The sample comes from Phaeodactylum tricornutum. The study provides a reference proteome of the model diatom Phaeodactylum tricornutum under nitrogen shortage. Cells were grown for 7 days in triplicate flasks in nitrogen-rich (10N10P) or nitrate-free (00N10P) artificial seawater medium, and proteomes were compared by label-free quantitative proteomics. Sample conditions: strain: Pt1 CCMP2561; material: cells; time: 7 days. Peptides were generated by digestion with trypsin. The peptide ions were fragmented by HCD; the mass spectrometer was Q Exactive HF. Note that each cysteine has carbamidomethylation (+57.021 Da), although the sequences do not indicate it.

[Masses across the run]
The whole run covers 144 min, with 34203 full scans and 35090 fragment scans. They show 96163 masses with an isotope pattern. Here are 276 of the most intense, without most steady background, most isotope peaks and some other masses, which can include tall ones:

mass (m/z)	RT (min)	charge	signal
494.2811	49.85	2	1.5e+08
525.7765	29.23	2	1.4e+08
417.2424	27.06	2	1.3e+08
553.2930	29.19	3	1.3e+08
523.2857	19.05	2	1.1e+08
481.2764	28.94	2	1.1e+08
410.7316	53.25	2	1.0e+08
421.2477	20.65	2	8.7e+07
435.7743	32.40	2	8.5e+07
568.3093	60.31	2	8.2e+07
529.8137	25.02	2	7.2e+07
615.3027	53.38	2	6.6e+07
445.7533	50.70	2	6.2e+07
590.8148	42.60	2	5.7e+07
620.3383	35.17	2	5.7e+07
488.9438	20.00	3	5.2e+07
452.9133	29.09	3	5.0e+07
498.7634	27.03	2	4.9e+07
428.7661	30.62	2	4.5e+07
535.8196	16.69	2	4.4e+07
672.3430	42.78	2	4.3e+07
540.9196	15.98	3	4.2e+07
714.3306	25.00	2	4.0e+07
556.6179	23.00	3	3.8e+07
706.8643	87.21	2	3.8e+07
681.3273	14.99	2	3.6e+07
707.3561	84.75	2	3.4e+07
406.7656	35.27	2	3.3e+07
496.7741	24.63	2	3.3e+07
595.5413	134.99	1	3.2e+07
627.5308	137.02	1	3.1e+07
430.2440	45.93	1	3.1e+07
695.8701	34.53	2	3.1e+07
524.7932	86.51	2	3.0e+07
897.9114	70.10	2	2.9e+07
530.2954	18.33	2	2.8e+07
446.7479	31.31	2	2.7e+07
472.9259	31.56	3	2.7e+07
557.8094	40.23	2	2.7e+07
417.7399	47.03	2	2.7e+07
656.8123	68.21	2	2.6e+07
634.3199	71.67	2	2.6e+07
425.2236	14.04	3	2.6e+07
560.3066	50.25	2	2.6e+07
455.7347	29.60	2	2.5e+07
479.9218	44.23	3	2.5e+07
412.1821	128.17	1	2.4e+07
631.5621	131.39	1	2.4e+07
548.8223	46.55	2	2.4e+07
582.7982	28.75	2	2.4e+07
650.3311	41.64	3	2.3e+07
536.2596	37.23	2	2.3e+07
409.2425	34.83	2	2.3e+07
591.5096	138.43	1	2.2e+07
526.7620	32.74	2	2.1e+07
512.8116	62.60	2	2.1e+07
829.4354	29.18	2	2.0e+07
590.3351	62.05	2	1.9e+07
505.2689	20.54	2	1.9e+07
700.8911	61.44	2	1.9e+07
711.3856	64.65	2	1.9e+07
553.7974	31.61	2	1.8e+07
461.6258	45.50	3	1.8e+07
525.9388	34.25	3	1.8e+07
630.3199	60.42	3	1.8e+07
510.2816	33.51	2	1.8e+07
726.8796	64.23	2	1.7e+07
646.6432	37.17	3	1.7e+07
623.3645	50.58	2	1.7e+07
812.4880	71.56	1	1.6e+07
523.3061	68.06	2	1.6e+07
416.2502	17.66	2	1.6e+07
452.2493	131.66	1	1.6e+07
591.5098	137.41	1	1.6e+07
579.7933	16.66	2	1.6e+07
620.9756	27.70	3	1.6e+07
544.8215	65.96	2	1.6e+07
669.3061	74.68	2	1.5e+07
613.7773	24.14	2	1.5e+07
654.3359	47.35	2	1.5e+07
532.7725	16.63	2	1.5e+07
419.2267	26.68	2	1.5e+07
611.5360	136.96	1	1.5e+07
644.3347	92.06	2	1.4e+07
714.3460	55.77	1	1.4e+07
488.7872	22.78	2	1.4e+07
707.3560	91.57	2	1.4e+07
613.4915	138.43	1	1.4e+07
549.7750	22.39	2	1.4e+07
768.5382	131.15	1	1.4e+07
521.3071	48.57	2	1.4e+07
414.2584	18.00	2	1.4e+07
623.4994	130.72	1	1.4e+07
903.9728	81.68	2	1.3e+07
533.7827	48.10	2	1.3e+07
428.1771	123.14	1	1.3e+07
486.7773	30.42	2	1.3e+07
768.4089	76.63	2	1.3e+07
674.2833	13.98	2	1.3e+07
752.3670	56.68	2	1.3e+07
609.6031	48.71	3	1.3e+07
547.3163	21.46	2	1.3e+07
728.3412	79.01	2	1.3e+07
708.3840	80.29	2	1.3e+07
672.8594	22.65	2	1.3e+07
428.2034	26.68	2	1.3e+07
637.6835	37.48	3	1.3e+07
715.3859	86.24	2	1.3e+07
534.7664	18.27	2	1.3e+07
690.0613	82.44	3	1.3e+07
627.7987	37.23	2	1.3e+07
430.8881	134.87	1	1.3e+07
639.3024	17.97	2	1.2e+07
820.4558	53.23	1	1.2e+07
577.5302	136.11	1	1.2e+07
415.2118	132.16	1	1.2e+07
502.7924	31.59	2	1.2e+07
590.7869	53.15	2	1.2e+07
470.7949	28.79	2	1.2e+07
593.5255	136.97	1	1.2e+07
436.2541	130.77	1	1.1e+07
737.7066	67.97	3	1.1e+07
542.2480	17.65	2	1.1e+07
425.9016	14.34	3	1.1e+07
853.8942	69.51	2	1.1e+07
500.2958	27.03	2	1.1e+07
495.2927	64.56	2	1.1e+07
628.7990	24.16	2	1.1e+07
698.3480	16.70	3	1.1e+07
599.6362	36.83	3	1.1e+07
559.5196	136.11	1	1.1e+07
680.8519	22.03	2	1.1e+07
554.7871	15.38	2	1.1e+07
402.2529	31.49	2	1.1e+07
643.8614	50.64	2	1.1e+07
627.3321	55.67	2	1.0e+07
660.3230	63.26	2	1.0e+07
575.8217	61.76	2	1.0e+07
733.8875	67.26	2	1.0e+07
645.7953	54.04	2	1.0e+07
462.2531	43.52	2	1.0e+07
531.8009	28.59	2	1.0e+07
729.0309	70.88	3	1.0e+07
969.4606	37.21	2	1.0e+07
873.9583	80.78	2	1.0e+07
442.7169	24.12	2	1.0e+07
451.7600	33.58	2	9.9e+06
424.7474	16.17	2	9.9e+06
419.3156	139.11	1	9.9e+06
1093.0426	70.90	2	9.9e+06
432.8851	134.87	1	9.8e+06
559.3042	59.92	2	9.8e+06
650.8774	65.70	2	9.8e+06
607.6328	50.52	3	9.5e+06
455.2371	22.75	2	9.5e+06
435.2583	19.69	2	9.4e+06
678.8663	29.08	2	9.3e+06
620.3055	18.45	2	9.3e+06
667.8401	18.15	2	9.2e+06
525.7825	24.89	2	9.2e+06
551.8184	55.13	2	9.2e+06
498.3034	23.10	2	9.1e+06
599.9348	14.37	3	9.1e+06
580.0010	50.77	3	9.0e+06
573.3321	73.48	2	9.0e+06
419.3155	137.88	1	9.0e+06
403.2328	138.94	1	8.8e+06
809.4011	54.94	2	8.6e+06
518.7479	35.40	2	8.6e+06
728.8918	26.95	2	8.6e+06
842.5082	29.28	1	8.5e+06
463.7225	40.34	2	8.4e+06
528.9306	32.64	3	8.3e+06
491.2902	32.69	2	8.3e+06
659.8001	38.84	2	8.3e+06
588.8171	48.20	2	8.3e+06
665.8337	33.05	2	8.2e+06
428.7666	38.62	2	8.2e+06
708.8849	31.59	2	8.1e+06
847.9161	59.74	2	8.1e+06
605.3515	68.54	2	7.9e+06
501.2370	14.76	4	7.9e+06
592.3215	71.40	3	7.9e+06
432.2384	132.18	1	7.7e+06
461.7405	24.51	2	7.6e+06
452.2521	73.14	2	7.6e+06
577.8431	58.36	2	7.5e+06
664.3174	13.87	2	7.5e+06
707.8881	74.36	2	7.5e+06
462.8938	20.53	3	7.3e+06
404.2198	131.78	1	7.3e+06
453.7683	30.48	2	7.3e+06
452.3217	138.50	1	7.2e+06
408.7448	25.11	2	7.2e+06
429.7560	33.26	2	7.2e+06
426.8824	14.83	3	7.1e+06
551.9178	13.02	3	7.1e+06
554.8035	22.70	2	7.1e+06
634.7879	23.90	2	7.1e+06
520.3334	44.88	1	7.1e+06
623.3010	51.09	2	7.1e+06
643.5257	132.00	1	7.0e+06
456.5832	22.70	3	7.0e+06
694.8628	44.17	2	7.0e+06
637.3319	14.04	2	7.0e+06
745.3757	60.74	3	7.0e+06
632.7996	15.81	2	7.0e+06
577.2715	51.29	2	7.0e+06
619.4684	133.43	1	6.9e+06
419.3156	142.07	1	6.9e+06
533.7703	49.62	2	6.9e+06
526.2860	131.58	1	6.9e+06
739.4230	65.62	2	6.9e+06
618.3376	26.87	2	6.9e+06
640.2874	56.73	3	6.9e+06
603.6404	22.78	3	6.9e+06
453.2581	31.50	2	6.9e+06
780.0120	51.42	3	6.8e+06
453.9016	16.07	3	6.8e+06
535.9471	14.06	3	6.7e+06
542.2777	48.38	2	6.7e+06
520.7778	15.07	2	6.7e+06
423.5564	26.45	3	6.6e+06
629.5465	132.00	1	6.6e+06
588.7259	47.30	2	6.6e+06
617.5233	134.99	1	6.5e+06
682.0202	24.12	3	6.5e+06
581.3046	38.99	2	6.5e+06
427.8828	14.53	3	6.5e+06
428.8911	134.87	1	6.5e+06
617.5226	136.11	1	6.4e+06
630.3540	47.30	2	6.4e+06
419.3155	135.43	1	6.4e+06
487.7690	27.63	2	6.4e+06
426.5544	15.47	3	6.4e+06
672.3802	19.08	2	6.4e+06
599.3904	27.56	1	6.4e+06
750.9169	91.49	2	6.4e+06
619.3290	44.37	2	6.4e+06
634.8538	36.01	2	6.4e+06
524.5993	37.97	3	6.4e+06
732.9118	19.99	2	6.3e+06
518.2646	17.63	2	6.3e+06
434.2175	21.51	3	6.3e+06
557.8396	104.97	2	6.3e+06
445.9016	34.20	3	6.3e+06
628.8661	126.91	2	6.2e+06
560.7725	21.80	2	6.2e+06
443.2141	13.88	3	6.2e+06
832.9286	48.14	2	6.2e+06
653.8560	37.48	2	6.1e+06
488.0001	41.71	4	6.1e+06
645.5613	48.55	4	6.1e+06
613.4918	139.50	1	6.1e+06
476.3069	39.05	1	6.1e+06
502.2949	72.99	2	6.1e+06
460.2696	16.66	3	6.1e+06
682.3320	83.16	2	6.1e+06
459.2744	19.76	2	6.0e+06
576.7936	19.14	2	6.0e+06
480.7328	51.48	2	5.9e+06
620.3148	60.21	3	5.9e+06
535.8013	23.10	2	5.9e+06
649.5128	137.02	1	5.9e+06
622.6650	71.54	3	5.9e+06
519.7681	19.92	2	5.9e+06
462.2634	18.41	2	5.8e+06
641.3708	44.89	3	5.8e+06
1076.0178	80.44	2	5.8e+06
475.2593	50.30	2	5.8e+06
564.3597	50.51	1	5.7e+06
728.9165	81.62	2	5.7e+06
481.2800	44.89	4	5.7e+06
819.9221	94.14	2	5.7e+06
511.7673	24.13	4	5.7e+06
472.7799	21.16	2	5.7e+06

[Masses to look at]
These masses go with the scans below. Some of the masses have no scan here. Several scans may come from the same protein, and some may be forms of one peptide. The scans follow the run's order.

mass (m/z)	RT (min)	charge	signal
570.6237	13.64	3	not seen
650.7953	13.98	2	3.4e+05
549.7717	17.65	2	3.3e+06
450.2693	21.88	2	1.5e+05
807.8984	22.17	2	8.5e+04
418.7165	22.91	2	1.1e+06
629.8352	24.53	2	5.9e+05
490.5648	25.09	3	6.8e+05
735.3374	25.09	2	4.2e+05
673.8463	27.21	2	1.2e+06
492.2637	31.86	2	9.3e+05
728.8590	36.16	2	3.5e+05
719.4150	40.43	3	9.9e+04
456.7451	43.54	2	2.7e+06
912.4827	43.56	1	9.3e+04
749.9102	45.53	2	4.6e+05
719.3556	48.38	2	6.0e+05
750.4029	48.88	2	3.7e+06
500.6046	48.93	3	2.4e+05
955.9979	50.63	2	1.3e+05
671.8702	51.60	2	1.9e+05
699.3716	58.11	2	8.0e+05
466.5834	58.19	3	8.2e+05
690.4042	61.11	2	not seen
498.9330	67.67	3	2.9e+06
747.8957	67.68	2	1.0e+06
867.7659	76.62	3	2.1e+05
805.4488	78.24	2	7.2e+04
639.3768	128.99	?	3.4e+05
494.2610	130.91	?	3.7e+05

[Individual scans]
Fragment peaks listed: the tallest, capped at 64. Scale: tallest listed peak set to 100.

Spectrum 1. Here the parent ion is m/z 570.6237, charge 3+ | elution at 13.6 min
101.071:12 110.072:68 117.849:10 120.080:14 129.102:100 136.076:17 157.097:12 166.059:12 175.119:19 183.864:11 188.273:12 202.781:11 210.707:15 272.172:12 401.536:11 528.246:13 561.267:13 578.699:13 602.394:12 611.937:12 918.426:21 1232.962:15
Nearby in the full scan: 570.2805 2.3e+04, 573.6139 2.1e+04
Annotation:
- y1, 175.119
- y4, 561.267
- y8, 918.426
- y9++, 528.246
- b2, 157.097
- a2, 129.102
- Imm-Q, 101.071
- Imm-H, 110.072
Call: GVQAVSIHGGKDQEER [probable]

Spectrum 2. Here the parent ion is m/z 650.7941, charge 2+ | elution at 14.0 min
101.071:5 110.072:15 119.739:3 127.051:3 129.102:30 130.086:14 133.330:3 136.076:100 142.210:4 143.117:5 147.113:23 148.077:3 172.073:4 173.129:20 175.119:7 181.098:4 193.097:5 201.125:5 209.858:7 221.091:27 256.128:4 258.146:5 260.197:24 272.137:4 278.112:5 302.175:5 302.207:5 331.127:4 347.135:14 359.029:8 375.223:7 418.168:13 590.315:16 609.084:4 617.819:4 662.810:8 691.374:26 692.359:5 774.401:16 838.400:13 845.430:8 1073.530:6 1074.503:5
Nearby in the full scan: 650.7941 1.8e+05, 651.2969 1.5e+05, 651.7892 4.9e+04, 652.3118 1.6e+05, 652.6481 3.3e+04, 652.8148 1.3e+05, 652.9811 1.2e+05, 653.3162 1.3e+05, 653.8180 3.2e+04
Annotation:
- y1, 147.113
- y2, 260.197
- y3, 375.223
- y5, 590.315
- y7, 838.400
- b2, 221.091
- b3, 278.112
- y1-H2O, 129.102
- y1-NH3, 130.086
- y7-CH4SO, 774.401
- y11-CH4SO, 1073.530
- a2, 193.097
- internal GN, 172.073
- internal SQD, 331.127
- Imm-Q, 101.071
- Imm-Y, 136.076
Call: YGGNAM[Oxidation]TSQDLK [confident]

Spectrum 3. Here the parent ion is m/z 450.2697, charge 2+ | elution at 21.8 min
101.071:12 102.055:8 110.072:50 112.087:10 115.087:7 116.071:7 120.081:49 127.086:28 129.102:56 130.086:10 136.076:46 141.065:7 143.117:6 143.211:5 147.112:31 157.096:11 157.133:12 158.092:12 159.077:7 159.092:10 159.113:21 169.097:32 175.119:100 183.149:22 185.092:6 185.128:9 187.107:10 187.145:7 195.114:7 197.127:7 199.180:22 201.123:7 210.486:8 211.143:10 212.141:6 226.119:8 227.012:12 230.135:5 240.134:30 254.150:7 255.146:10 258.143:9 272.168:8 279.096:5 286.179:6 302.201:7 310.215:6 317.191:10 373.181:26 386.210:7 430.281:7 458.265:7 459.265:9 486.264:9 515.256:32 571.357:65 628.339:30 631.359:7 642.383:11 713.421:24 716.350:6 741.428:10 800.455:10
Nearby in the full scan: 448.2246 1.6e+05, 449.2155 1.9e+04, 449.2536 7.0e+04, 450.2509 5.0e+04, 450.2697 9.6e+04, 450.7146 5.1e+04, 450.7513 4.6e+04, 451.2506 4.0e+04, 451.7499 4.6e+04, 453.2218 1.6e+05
Annotation:
- y1, 175.119
- y5, 571.357
- y5++, 286.179
- y6, 642.383
- y7, 713.421
- y8, 800.455
- b2, 187.107
- b3, 258.143
- y1-NH3, 158.092
- b2-H2O, 169.097
- b3-H2O, 240.134
- a2, 159.113
- Imm-R-NH3, 112.087
Call: VSAAPLVSR [confident]

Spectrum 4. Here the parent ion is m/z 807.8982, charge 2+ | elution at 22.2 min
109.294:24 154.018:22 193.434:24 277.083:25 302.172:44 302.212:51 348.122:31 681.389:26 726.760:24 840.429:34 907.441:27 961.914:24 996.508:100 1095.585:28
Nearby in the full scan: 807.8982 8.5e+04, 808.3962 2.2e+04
Annotation:
- y7, 840.429
- y9, 996.508
- y10, 1095.585
- internal AM[Oxidation]E, 348.122
Call: TAM[Oxidation]EAVGVIQETHGR [possible]

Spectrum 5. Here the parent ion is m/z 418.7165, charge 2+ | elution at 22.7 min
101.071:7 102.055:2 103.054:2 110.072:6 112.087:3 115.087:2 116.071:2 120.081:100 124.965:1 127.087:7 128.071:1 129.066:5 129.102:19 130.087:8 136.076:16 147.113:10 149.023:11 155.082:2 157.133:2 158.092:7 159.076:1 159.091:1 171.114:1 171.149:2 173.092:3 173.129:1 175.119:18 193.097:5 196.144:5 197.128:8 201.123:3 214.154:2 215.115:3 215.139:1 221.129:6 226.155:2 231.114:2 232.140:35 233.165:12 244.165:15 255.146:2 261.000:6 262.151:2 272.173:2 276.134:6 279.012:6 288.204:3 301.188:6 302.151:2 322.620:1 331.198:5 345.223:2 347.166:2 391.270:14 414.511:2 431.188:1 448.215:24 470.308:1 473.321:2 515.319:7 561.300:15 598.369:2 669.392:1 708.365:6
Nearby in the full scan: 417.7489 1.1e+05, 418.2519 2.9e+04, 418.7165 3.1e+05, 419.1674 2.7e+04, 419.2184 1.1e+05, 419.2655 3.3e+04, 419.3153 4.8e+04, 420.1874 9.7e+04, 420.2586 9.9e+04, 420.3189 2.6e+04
Annotation:
- y1, 175.119
- y2, 232.140
- y3, 347.166
- y4, 448.215
- y5, 561.300
- y6, 708.365
- b2, 129.066
- b3, 276.134
- y1-NH3, 158.092
- y2-NH3, 215.115
- y4-NH3, 431.188
- a2, 101.071
- internal IT-H2O, 197.128
- internal IT, 215.139
- Imm-R-NH3, 112.087
- Imm-F, 120.081
Call: GAFITDGR [confident]

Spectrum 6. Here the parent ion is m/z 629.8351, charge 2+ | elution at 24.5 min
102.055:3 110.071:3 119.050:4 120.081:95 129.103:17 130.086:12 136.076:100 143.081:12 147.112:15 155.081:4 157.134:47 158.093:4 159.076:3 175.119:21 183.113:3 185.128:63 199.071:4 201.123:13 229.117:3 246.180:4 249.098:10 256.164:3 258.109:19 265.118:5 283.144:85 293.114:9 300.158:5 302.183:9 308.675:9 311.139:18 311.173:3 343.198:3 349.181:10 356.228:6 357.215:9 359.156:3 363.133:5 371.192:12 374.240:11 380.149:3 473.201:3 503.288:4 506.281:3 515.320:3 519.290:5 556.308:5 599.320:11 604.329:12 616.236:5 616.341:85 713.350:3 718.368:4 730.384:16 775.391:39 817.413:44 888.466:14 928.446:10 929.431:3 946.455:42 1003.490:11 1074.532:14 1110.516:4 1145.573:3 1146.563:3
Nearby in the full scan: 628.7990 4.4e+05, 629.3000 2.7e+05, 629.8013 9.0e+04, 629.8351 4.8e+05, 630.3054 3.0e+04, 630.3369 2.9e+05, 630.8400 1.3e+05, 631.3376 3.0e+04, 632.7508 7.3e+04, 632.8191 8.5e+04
Annotation:
- y1, 147.112
- y2, 246.180
- y3, 374.240
- y4, 503.288
- y5, 604.329
- y6, 718.368
- y7, 775.391
- y8, 888.466
- y9, 1003.490
- y10, 1074.532
- y11, 1145.573
- b2, 185.128
- b3, 256.164
- b4, 371.192
- y1-H2O, 129.103
- y1-NH3, 130.086
- y3-H2O, 356.228
- y3-NH3, 357.215
- a2, 157.134
- a4, 343.198
- internal AAD, 258.109
- internal TEQ, 359.156
- internal NTEQ, 473.201
- Imm-E, 102.055
Call: LAADLGNTEQVK [confident]

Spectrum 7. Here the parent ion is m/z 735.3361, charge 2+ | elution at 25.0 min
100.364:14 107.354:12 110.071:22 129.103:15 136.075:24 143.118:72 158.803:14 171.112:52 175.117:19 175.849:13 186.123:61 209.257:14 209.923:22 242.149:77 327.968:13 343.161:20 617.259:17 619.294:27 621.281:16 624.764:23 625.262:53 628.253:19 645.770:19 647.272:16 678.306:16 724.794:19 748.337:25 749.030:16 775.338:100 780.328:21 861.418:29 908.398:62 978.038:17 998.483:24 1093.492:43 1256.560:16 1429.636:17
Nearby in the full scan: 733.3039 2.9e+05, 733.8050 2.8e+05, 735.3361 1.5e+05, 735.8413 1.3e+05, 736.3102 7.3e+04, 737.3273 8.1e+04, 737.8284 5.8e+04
Annotation:
- y1, 175.117
- y6, 619.294
- y7, 748.337
- y8, 861.418
- y9, 998.483
- y11, 1256.560
- y12++, 678.306
- b3, 343.161
- b8, 908.398
- a2, 186.123
- Imm-H, 110.071
Call: NVEEHLEGCGLGR [probable]

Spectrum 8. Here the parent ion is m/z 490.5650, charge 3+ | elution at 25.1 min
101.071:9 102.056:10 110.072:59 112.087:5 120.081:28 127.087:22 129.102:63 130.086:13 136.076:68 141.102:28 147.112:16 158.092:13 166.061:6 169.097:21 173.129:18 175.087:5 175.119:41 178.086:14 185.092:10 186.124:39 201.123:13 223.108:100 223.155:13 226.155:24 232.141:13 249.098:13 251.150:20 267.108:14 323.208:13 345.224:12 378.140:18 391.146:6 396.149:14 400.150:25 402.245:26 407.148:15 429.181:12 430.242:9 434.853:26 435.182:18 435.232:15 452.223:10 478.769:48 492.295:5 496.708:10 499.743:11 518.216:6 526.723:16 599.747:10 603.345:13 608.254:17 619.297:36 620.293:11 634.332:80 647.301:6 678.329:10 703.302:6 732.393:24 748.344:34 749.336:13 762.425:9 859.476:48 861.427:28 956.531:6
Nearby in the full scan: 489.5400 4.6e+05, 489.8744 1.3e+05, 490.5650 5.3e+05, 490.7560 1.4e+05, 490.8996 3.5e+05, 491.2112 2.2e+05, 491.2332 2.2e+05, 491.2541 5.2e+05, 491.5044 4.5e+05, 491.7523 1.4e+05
Same neutral mass as scan 7, in a different charge state and at about the same time. Shared peaks include that scan's y1, y6, y7 and y8.
Annotation:
- y1, 175.119
- y2, 232.141
- y3, 345.224
- y4, 402.245
- y6, 619.297
- y7, 748.344
- y8, 861.427
- y9++, 499.743
- y12++, 678.329
- y1-NH3, 158.092
- a2, 186.124
- internal EEH-H2O, 378.140
- internal EEH, 396.149
- Imm-E, 102.056
- Imm-H, 110.072
- Imm-R-NH3, 112.087
Call: NVEEHLEGCGLGR [confident]
Apparently also in the isolation window: KDESTSSSLAPPKPTNFR/4 at m/z 491.25, with y5 634.332, y6 762.425, y7 859.476, y8 956.531

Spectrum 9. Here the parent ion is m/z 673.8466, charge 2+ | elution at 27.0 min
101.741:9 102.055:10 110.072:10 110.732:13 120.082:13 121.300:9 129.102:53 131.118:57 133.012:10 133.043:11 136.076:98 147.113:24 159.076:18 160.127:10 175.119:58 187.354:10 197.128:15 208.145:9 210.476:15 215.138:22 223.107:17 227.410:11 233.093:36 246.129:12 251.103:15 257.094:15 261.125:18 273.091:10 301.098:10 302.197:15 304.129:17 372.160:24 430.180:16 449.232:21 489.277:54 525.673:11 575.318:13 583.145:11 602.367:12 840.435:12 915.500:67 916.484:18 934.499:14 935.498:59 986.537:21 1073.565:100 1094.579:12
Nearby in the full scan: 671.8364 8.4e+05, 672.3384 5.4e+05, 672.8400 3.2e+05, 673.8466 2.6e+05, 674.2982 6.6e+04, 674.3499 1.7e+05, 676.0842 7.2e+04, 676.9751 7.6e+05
Annotation:
- y1, 175.119
- y5, 489.277
- y6, 602.367
- y10, 915.500
- y11, 986.537
- y12, 1073.565
- a2, 246.129
- Imm-C(cam), 133.043
Call: ICSAGGQAIGLSGR [probable]

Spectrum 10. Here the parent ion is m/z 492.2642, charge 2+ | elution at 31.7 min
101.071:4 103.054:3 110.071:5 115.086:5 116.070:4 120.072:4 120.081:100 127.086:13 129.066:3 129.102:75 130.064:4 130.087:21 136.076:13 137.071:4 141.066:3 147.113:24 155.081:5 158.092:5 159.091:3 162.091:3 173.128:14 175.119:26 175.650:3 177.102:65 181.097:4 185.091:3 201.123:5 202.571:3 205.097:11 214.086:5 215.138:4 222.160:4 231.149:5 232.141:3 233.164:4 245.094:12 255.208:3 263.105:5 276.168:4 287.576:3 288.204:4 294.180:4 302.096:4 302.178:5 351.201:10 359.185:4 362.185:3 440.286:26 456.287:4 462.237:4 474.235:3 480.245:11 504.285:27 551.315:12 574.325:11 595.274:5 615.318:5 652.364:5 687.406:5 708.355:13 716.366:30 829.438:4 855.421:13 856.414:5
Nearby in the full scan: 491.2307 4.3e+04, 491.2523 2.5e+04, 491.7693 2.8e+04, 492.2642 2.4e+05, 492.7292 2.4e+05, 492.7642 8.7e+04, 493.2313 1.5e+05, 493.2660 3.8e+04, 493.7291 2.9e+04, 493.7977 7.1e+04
Annotation:
- y1, 147.113
- y2, 294.180
- y3, 351.201
- y4, 480.245
- y5, 595.274
- y6, 708.355
- y7, 855.421
- b2, 276.168
- b4, 504.285
- y1-H2O, 129.102
- y1-NH3, 130.087
- y4-H2O, 462.237
- b5-H2O, 615.318
- internal DEG, 302.096
- Imm-F, 120.081
Call: KFLDEGFK [confident]

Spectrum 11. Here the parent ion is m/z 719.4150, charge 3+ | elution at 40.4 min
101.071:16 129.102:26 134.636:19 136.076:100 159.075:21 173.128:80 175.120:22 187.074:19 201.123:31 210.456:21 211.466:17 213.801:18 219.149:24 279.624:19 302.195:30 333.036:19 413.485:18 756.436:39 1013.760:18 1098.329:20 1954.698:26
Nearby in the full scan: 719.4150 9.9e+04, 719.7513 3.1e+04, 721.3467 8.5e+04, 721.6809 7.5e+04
Annotation: -
Call: no peptide assigned

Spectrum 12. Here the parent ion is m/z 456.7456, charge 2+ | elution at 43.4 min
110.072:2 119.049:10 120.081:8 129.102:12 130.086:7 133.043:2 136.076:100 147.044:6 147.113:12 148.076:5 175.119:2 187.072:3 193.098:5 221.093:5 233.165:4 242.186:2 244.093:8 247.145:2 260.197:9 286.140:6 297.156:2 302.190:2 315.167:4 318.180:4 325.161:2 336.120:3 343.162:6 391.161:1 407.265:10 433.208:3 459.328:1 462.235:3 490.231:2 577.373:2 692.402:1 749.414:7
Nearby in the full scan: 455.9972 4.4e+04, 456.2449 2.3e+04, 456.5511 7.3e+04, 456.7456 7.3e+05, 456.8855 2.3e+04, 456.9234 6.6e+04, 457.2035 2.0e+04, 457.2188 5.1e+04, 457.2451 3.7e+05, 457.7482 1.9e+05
Annotation:
- y1, 147.113
- y2, 260.197
- y3, 407.265
- y5, 577.373
- y6, 692.402
- y7, 749.414
- b2, 221.093
- b3, 336.120
- y1-H2O, 129.102
- y1-NH3, 130.086
- y2-H2O, 242.186
- a2, 193.098
- internal DA, 187.072
- internal GDA, 244.093
- internal VF, 247.145
- internal DAV, 286.140
- internal AVF, 318.180
- internal GDAV, 343.162
- internal DAVF, 433.208
- Imm-F, 120.081
- Imm-Y, 136.076
Call: YGDAVFLK [confident]

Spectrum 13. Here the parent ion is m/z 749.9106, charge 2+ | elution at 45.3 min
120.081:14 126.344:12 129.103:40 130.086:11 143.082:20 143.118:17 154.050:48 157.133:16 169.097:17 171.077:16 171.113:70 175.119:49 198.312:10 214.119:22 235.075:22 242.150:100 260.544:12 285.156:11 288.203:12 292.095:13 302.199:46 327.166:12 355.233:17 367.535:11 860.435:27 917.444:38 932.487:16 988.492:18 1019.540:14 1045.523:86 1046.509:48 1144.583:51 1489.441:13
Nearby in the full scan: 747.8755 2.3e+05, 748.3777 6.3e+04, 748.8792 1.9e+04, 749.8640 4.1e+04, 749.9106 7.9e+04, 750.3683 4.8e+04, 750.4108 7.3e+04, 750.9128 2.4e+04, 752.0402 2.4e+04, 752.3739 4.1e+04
Annotation:
- y1, 175.119
- y9, 860.435
- y11, 988.492
- y12, 1045.523
- y13, 1144.583
- b2, 171.113
- b3, 242.150
- b4, 355.233
- a2, 143.118
- internal AA, 143.082
- internal VGAG, 285.156
- Imm-F, 120.081
Call: VAAIVGAGPGNGAAFAR [confident]

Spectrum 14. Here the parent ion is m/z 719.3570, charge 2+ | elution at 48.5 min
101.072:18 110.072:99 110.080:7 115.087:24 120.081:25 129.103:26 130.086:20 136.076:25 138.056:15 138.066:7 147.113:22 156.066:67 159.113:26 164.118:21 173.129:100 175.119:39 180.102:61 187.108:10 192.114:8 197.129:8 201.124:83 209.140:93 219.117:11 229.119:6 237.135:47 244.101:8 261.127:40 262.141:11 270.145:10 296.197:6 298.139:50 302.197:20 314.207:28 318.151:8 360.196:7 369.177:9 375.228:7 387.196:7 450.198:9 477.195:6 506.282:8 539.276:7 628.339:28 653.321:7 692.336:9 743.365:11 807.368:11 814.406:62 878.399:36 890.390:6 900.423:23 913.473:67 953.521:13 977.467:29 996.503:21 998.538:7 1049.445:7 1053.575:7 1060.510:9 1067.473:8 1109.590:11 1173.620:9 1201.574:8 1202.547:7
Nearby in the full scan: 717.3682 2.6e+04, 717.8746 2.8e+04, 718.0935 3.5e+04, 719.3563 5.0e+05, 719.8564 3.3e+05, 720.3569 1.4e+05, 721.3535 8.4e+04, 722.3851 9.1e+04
Annotation:
- y1, 147.113
- y2, 262.141
- y3, 375.228
- y5, 653.321
- y10, 1201.574
- b2, 237.135
- b8, 900.423
- y1-H2O, 129.103
- y1-NH3, 130.086
- a2, 209.140
- internal SSQF, 450.198
- Imm-Q, 101.072
- Imm-H, 110.072
- Imm-F, 120.081
- Imm-Y, 136.076
Call: HVSSQFVDYLDK [likely]

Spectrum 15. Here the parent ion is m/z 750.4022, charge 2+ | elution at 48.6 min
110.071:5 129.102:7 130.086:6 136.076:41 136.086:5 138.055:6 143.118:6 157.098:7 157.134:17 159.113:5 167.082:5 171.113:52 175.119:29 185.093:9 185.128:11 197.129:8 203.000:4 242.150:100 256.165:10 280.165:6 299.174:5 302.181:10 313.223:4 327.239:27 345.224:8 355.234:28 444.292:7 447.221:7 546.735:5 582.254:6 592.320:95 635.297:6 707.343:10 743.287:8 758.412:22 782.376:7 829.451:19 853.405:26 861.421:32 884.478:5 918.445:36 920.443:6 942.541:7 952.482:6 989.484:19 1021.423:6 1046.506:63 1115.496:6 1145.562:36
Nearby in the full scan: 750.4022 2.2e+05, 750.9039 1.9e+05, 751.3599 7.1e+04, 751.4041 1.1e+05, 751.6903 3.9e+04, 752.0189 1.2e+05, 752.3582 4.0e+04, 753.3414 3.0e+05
Relative to scan 13, this peptide measures about 0.98 Da heavier. Shared peaks include scan 13's b2, b3, b4 and y1. Shifted by that mass: scan 13's y9 to 861.421, y11 to 989.484, y12 to 1046.506, y13 to 1145.562.
Annotation:
- y1, 175.119
- y6, 592.320
- y7, 707.343
- y9, 861.421
- y10, 918.445
- y11, 989.484
- y12, 1046.506
- y13, 1145.562
- b2, 171.113
- b3, 242.150
- b4, 355.234
- a2, 143.118
- a4, 327.239
- internal VG-CO, 129.102
- internal VG, 157.098
- internal AI-CO, 157.134
- internal AI, 185.128
- internal AAI, 256.165
Call: VAAIVGAGPGN[Deamidated]GAAFAR [confident]

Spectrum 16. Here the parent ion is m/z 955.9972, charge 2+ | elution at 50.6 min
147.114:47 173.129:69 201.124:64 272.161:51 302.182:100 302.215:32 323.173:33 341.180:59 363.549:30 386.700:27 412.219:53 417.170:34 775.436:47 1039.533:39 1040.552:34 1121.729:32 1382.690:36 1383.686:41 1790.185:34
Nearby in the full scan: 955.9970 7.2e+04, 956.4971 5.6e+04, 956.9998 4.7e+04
Annotation:
- y1, 147.114
- y7, 775.436
- y9, 1039.533
- y12, 1382.690
- b2, 201.124
- b3, 272.161
- b4-H2O, 341.180
- b5-H2O, 412.219
- a2, 173.129
- internal SSNQ, 417.170
- y12 13C, 1383.686
Call: SIASAVTNQTYSSNQVLK [probable]

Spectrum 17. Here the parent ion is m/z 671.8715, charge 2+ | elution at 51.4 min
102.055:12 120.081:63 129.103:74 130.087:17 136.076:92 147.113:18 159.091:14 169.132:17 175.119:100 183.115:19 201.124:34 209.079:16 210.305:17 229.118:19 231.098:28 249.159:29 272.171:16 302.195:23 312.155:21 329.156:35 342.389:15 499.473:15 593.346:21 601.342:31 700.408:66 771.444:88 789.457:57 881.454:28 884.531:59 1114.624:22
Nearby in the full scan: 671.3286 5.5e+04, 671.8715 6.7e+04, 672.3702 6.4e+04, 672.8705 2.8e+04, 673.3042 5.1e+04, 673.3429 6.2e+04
Annotation:
- y1, 175.119
- y5, 601.342
- y6, 700.408
- y7, 771.444
- y8, 884.531
- y10, 1114.624
- b2, 229.118
- b3-H2O, 312.155
- a1, 102.055
- a2, 201.124
- internal TE, 231.098
Call: EVTELAVAQLNR [confident]

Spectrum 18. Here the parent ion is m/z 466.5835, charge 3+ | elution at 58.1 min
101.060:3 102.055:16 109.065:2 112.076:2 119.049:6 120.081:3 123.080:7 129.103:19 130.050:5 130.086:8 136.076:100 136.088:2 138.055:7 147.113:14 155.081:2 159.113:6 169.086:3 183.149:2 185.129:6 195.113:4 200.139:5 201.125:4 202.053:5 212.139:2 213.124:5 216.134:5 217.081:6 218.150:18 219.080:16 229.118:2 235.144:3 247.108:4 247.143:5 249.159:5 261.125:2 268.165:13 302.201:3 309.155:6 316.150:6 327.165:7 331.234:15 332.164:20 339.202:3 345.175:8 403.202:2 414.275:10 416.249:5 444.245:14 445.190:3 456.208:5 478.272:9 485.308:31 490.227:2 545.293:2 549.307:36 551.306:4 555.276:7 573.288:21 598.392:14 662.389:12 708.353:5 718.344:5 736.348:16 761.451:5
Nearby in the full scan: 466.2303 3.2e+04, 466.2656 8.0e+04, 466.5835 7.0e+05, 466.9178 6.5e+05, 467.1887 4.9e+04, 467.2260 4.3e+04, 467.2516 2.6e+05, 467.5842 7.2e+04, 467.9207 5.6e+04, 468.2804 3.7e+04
Annotation:
- y1, 147.113
- y2, 218.150
- y3, 331.234
- y4, 478.272
- y5, 549.307
- y6, 662.389
- b2, 216.134
- b3, 345.175
- b4, 444.245
- b5, 573.288
- b6, 736.348
- y1-H2O, 129.103
- y1-NH3, 130.086
- y2-H2O, 200.139
- y2-NH3, 201.125
- y5-CH4SO, 485.308
- y6-CH4SO, 598.392
- y7-CH4SO, 761.451
- b3-H2O, 327.165
- b5-H2O, 555.276
- b6-H2O, 718.344
- a4, 416.249
- a5, 545.293
- a6, 708.353
- internal LA, 185.129
- internal SE, 217.081
- internal AM[Oxidation], 219.080
- internal EV, 229.118
- internal M[Oxidation]L, 261.125
- internal SEV, 316.150
- internal LAM[Oxidation], 332.164
- internal AM[Oxidation]LA, 403.202
- internal SEVE, 445.190
- Imm-E, 102.055
- Imm-Y, 136.076
Call: KSEVEYLAM[Oxidation]LAK [confident]

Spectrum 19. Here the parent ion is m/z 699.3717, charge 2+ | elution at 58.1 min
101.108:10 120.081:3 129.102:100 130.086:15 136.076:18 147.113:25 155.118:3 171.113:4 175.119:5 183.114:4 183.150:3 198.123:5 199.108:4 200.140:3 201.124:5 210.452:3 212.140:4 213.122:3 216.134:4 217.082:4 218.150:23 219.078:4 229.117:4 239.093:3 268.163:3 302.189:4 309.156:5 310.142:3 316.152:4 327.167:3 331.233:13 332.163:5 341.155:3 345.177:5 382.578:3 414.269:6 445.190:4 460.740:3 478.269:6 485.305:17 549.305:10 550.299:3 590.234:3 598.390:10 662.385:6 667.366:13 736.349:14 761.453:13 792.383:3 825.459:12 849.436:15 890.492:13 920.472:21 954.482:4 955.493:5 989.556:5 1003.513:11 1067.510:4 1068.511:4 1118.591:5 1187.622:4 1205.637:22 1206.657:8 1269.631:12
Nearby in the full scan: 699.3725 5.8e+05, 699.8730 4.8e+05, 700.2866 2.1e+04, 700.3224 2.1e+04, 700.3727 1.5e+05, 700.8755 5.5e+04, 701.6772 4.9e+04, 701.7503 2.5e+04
Same neutral mass as scan 18, in a different charge state and at about the same time. The peaks in common include scan 18's b3, b6, y1, y2, y3, y4, y5 and y6.
Annotation:
- y1, 147.113
- y2, 218.150
- y3, 331.233
- y4, 478.269
- y5, 549.305
- y6, 662.385
- y7, 825.459
- y11, 1269.631
- b2, 216.134
- b3, 345.177
- b6, 736.349
- b7, 849.436
- b8, 920.472
- b8++, 460.740
- b9, 1067.510
- y1-H2O, 129.102
- y1-NH3, 130.086
- y2-H2O, 200.140
- y2-NH3, 201.124
- y4-CH4SO, 414.269
- y5-CH4SO, 485.305
- y6-CH4SO, 598.390
- y7-CH4SO, 761.453
- y8-CH4SO, 890.492
- y11-CH4SO, 1205.637
- b2-H2O, 198.123
- b2-NH3, 199.108
- b3-H2O, 327.167
- b9-CH4SO, 1003.513
- a1, 101.108
- internal SE, 217.082
- internal AM[Oxidation], 219.078
- internal EV, 229.117
- internal SEV, 316.152
- internal LAM[Oxidation], 332.163
- internal SEVE, 445.190
- Imm-Y, 136.076
- b9 13C, 1068.511
Call: KSEVEYLAM[Oxidation]LAK [confident]

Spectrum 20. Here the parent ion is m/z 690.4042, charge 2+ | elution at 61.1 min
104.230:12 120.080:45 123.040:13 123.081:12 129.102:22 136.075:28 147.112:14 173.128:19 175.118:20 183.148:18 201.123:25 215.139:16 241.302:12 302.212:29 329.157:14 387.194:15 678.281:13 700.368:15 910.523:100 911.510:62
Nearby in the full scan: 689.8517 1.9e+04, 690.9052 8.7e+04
Annotation:
- y1, 175.118
- y7, 700.368
- y9, 910.523
- b2, 201.123
- a2, 173.128
Call: TVVGIPIASPNVGR [likely]

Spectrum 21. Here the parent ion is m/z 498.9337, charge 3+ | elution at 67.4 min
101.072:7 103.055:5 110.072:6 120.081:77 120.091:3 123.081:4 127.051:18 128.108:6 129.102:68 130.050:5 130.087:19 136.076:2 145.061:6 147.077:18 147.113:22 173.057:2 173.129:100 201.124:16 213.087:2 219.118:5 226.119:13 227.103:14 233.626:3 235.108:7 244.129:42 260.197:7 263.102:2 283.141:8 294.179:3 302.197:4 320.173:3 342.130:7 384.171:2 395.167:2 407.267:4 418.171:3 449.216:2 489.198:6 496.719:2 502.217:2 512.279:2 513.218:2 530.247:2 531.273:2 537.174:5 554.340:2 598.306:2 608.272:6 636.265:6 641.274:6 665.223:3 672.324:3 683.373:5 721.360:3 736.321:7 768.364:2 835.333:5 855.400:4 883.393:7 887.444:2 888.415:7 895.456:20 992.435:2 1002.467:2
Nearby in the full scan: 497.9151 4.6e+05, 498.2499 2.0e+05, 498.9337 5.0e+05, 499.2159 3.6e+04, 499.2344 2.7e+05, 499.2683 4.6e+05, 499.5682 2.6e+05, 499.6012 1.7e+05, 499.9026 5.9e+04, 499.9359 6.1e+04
Annotation:
- y1, 147.113
- y2, 260.197
- y3, 407.267
- y4, 554.340
- y5, 683.373
- y7, 895.456
- y8++, 512.279
- y10++, 598.306
- b2, 201.124
- y1-H2O, 129.102
- y1-NH3, 130.087
- a2, 173.129
- internal GD-CO, 145.061
- internal GD, 173.057
- internal PD, 213.087
- internal DK, 244.129
- internal PDE, 342.130
- internal PDEF, 489.198
- internal PDEFF, 636.265
- Imm-F, 120.081
Call: SLVGDKPDEFFLK [confident]

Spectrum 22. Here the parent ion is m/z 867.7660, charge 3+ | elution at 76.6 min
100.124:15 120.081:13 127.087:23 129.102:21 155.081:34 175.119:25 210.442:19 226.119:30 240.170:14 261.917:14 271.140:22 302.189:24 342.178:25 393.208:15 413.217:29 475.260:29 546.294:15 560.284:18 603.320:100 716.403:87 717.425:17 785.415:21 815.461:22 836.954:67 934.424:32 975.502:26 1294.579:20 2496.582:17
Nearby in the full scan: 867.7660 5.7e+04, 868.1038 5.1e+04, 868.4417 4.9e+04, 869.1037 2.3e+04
Annotation:
- y1, 175.119
- y5, 475.260
- y6, 546.294
- y7, 603.320
- y8, 716.403
- y9, 815.461
- y10, 975.502
- b3, 271.140
- b4, 342.178
- b5, 413.217
- b6, 560.284
- internal PQ, 226.119
- Imm-F, 120.081
Call: AAQAAFPQLESNGGGNLCVIGAGAATR [probable]

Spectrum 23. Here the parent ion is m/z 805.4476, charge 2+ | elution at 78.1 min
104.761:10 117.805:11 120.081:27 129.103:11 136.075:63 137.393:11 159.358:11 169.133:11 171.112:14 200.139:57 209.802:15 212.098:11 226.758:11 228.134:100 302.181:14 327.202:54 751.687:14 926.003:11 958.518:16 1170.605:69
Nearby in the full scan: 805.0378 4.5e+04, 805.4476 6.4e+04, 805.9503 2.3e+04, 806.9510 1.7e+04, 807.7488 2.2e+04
Annotation:
- y9, 958.518
- y11, 1170.605
- b2, 228.134
- b3, 327.202
- a2, 200.139
Call: NIVIPDGVTVEINAR [probable]

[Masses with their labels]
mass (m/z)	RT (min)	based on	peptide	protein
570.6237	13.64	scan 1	GVQAVSIHGGKDQEER	RNA helicase (A0A8J9S1D9)
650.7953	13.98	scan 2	YGGNAM[Oxidation]TSQDLK	acetylglutamate kinase (A0A8J9S0A4)
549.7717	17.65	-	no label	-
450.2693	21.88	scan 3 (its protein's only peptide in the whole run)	VSAAPLVSR	Uncharacterized protein (A0A8J9TLW4) (rests on one peptide)
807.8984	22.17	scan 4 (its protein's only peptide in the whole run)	TAM[Oxidation]EAVGVIQETHGR (uncertain)	Uncharacterized protein (B7FXQ3), if the peptide is right (rests on one peptide)
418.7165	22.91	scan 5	GAFITDGR	acetylglutamate kinase (A0A8J9S0A4)
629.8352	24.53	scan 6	LAADLGNTEQVK	Uncharacterized protein (B7G0Q2)
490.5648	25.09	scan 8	NVEEHLEGCGLGR	ABC transporter domain-containing protein (B7G0T6)
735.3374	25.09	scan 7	NVEEHLEGCGLGR	ABC transporter domain-containing protein (B7G0T6)
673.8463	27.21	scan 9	ICSAGGQAIGLSGR	acetylglutamate kinase (A0A8J9S0A4)
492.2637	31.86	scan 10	KFLDEGFK	Uncharacterized protein (B7G0Q2)
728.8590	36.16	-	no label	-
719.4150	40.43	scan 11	no label	-
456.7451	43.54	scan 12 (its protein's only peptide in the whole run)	YGDAVFLK	Thioredoxin domain-containing protein (A0A8J9X0Y8) (rests on one peptide)
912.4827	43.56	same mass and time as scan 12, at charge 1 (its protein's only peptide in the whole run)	YGDAVFLK	Thioredoxin domain-containing protein (A0A8J9X0Y8) (rests on one peptide)
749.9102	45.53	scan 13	VAAIVGAGPGNGAAFAR	Uncharacterized protein (B7G0Q2)
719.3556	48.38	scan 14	HVSSQFVDYLDK (uncertain)	ABC transporter domain-containing protein (B7G0T6), if the peptide is right
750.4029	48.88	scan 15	VAAIVGAGPGN[Deamidated]GAAFAR	Uncharacterized protein (B7G0Q2)
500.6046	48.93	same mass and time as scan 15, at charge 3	VAAIVGAGPGN[Deamidated]GAAFAR	Uncharacterized protein (B7G0Q2)
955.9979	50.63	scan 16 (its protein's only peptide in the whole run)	SIASAVTNQTYSSNQVLK	Uncharacterized protein (B7GEC0) (rests on one peptide)
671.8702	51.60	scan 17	EVTELAVAQLNR	ABC transporter domain-containing protein (B7G0T6)
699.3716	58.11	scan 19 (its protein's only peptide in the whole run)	KSEVEYLAM[Oxidation]LAK	Ribosomal protein eL8/eL30/eS12/Gadd45 domain-containing protein (A0A8J9X7X1) (rests on one peptide)
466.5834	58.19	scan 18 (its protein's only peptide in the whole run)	KSEVEYLAM[Oxidation]LAK	Ribosomal protein eL8/eL30/eS12/Gadd45 domain-containing protein (A0A8J9X7X1) (rests on one peptide)
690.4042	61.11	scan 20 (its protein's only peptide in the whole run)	TVVGIPIASPNVGR (uncertain)	Transcription factor MYC/MYB N-terminal domain-containing protein (A0A8J9TAR8), if the peptide is right (rests on one peptide)
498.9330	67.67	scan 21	SLVGDKPDEFFLK	Uncharacterized protein (B7G0Q2)
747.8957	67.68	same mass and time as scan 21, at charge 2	SLVGDKPDEFFLK	Uncharacterized protein (B7G0Q2)
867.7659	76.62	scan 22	AAQAAFPQLESNGGGNLCVIGAGAATR	Uncharacterized protein (B7G0Q2)
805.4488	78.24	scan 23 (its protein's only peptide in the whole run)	NIVIPDGVTVEINAR	Large ribosomal subunit protein uL6 alpha-beta domain-containing protein (B7FUB2) (rests on one peptide)
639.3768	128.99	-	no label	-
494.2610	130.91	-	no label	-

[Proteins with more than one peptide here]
- Scans 2, 5 and 9: 3 peptides of acetylglutamate kinase (PTTT1_LOCUS5746, A0A8J9S0A4). These scans cover residues 66-77, 148-161 and 295-302 of its 330 residues.
- Scans 6, 10, 13, 15, 21 and 22: 5 peptides of Uncharacterized protein (PHATRDRAFT_20677, B7G0Q2). These scans cover residues 5-29, 43-54, 117-143 and 192-204 of its 236 residues.
- Scans 7, 8 and 17: 2 peptides of ABC transporter domain-containing protein (PHATRDRAFT_27838, B7G0T6). These scans cover residues 292-303 and 864-876 of its 1040 residues. Scan 14 may belong here too.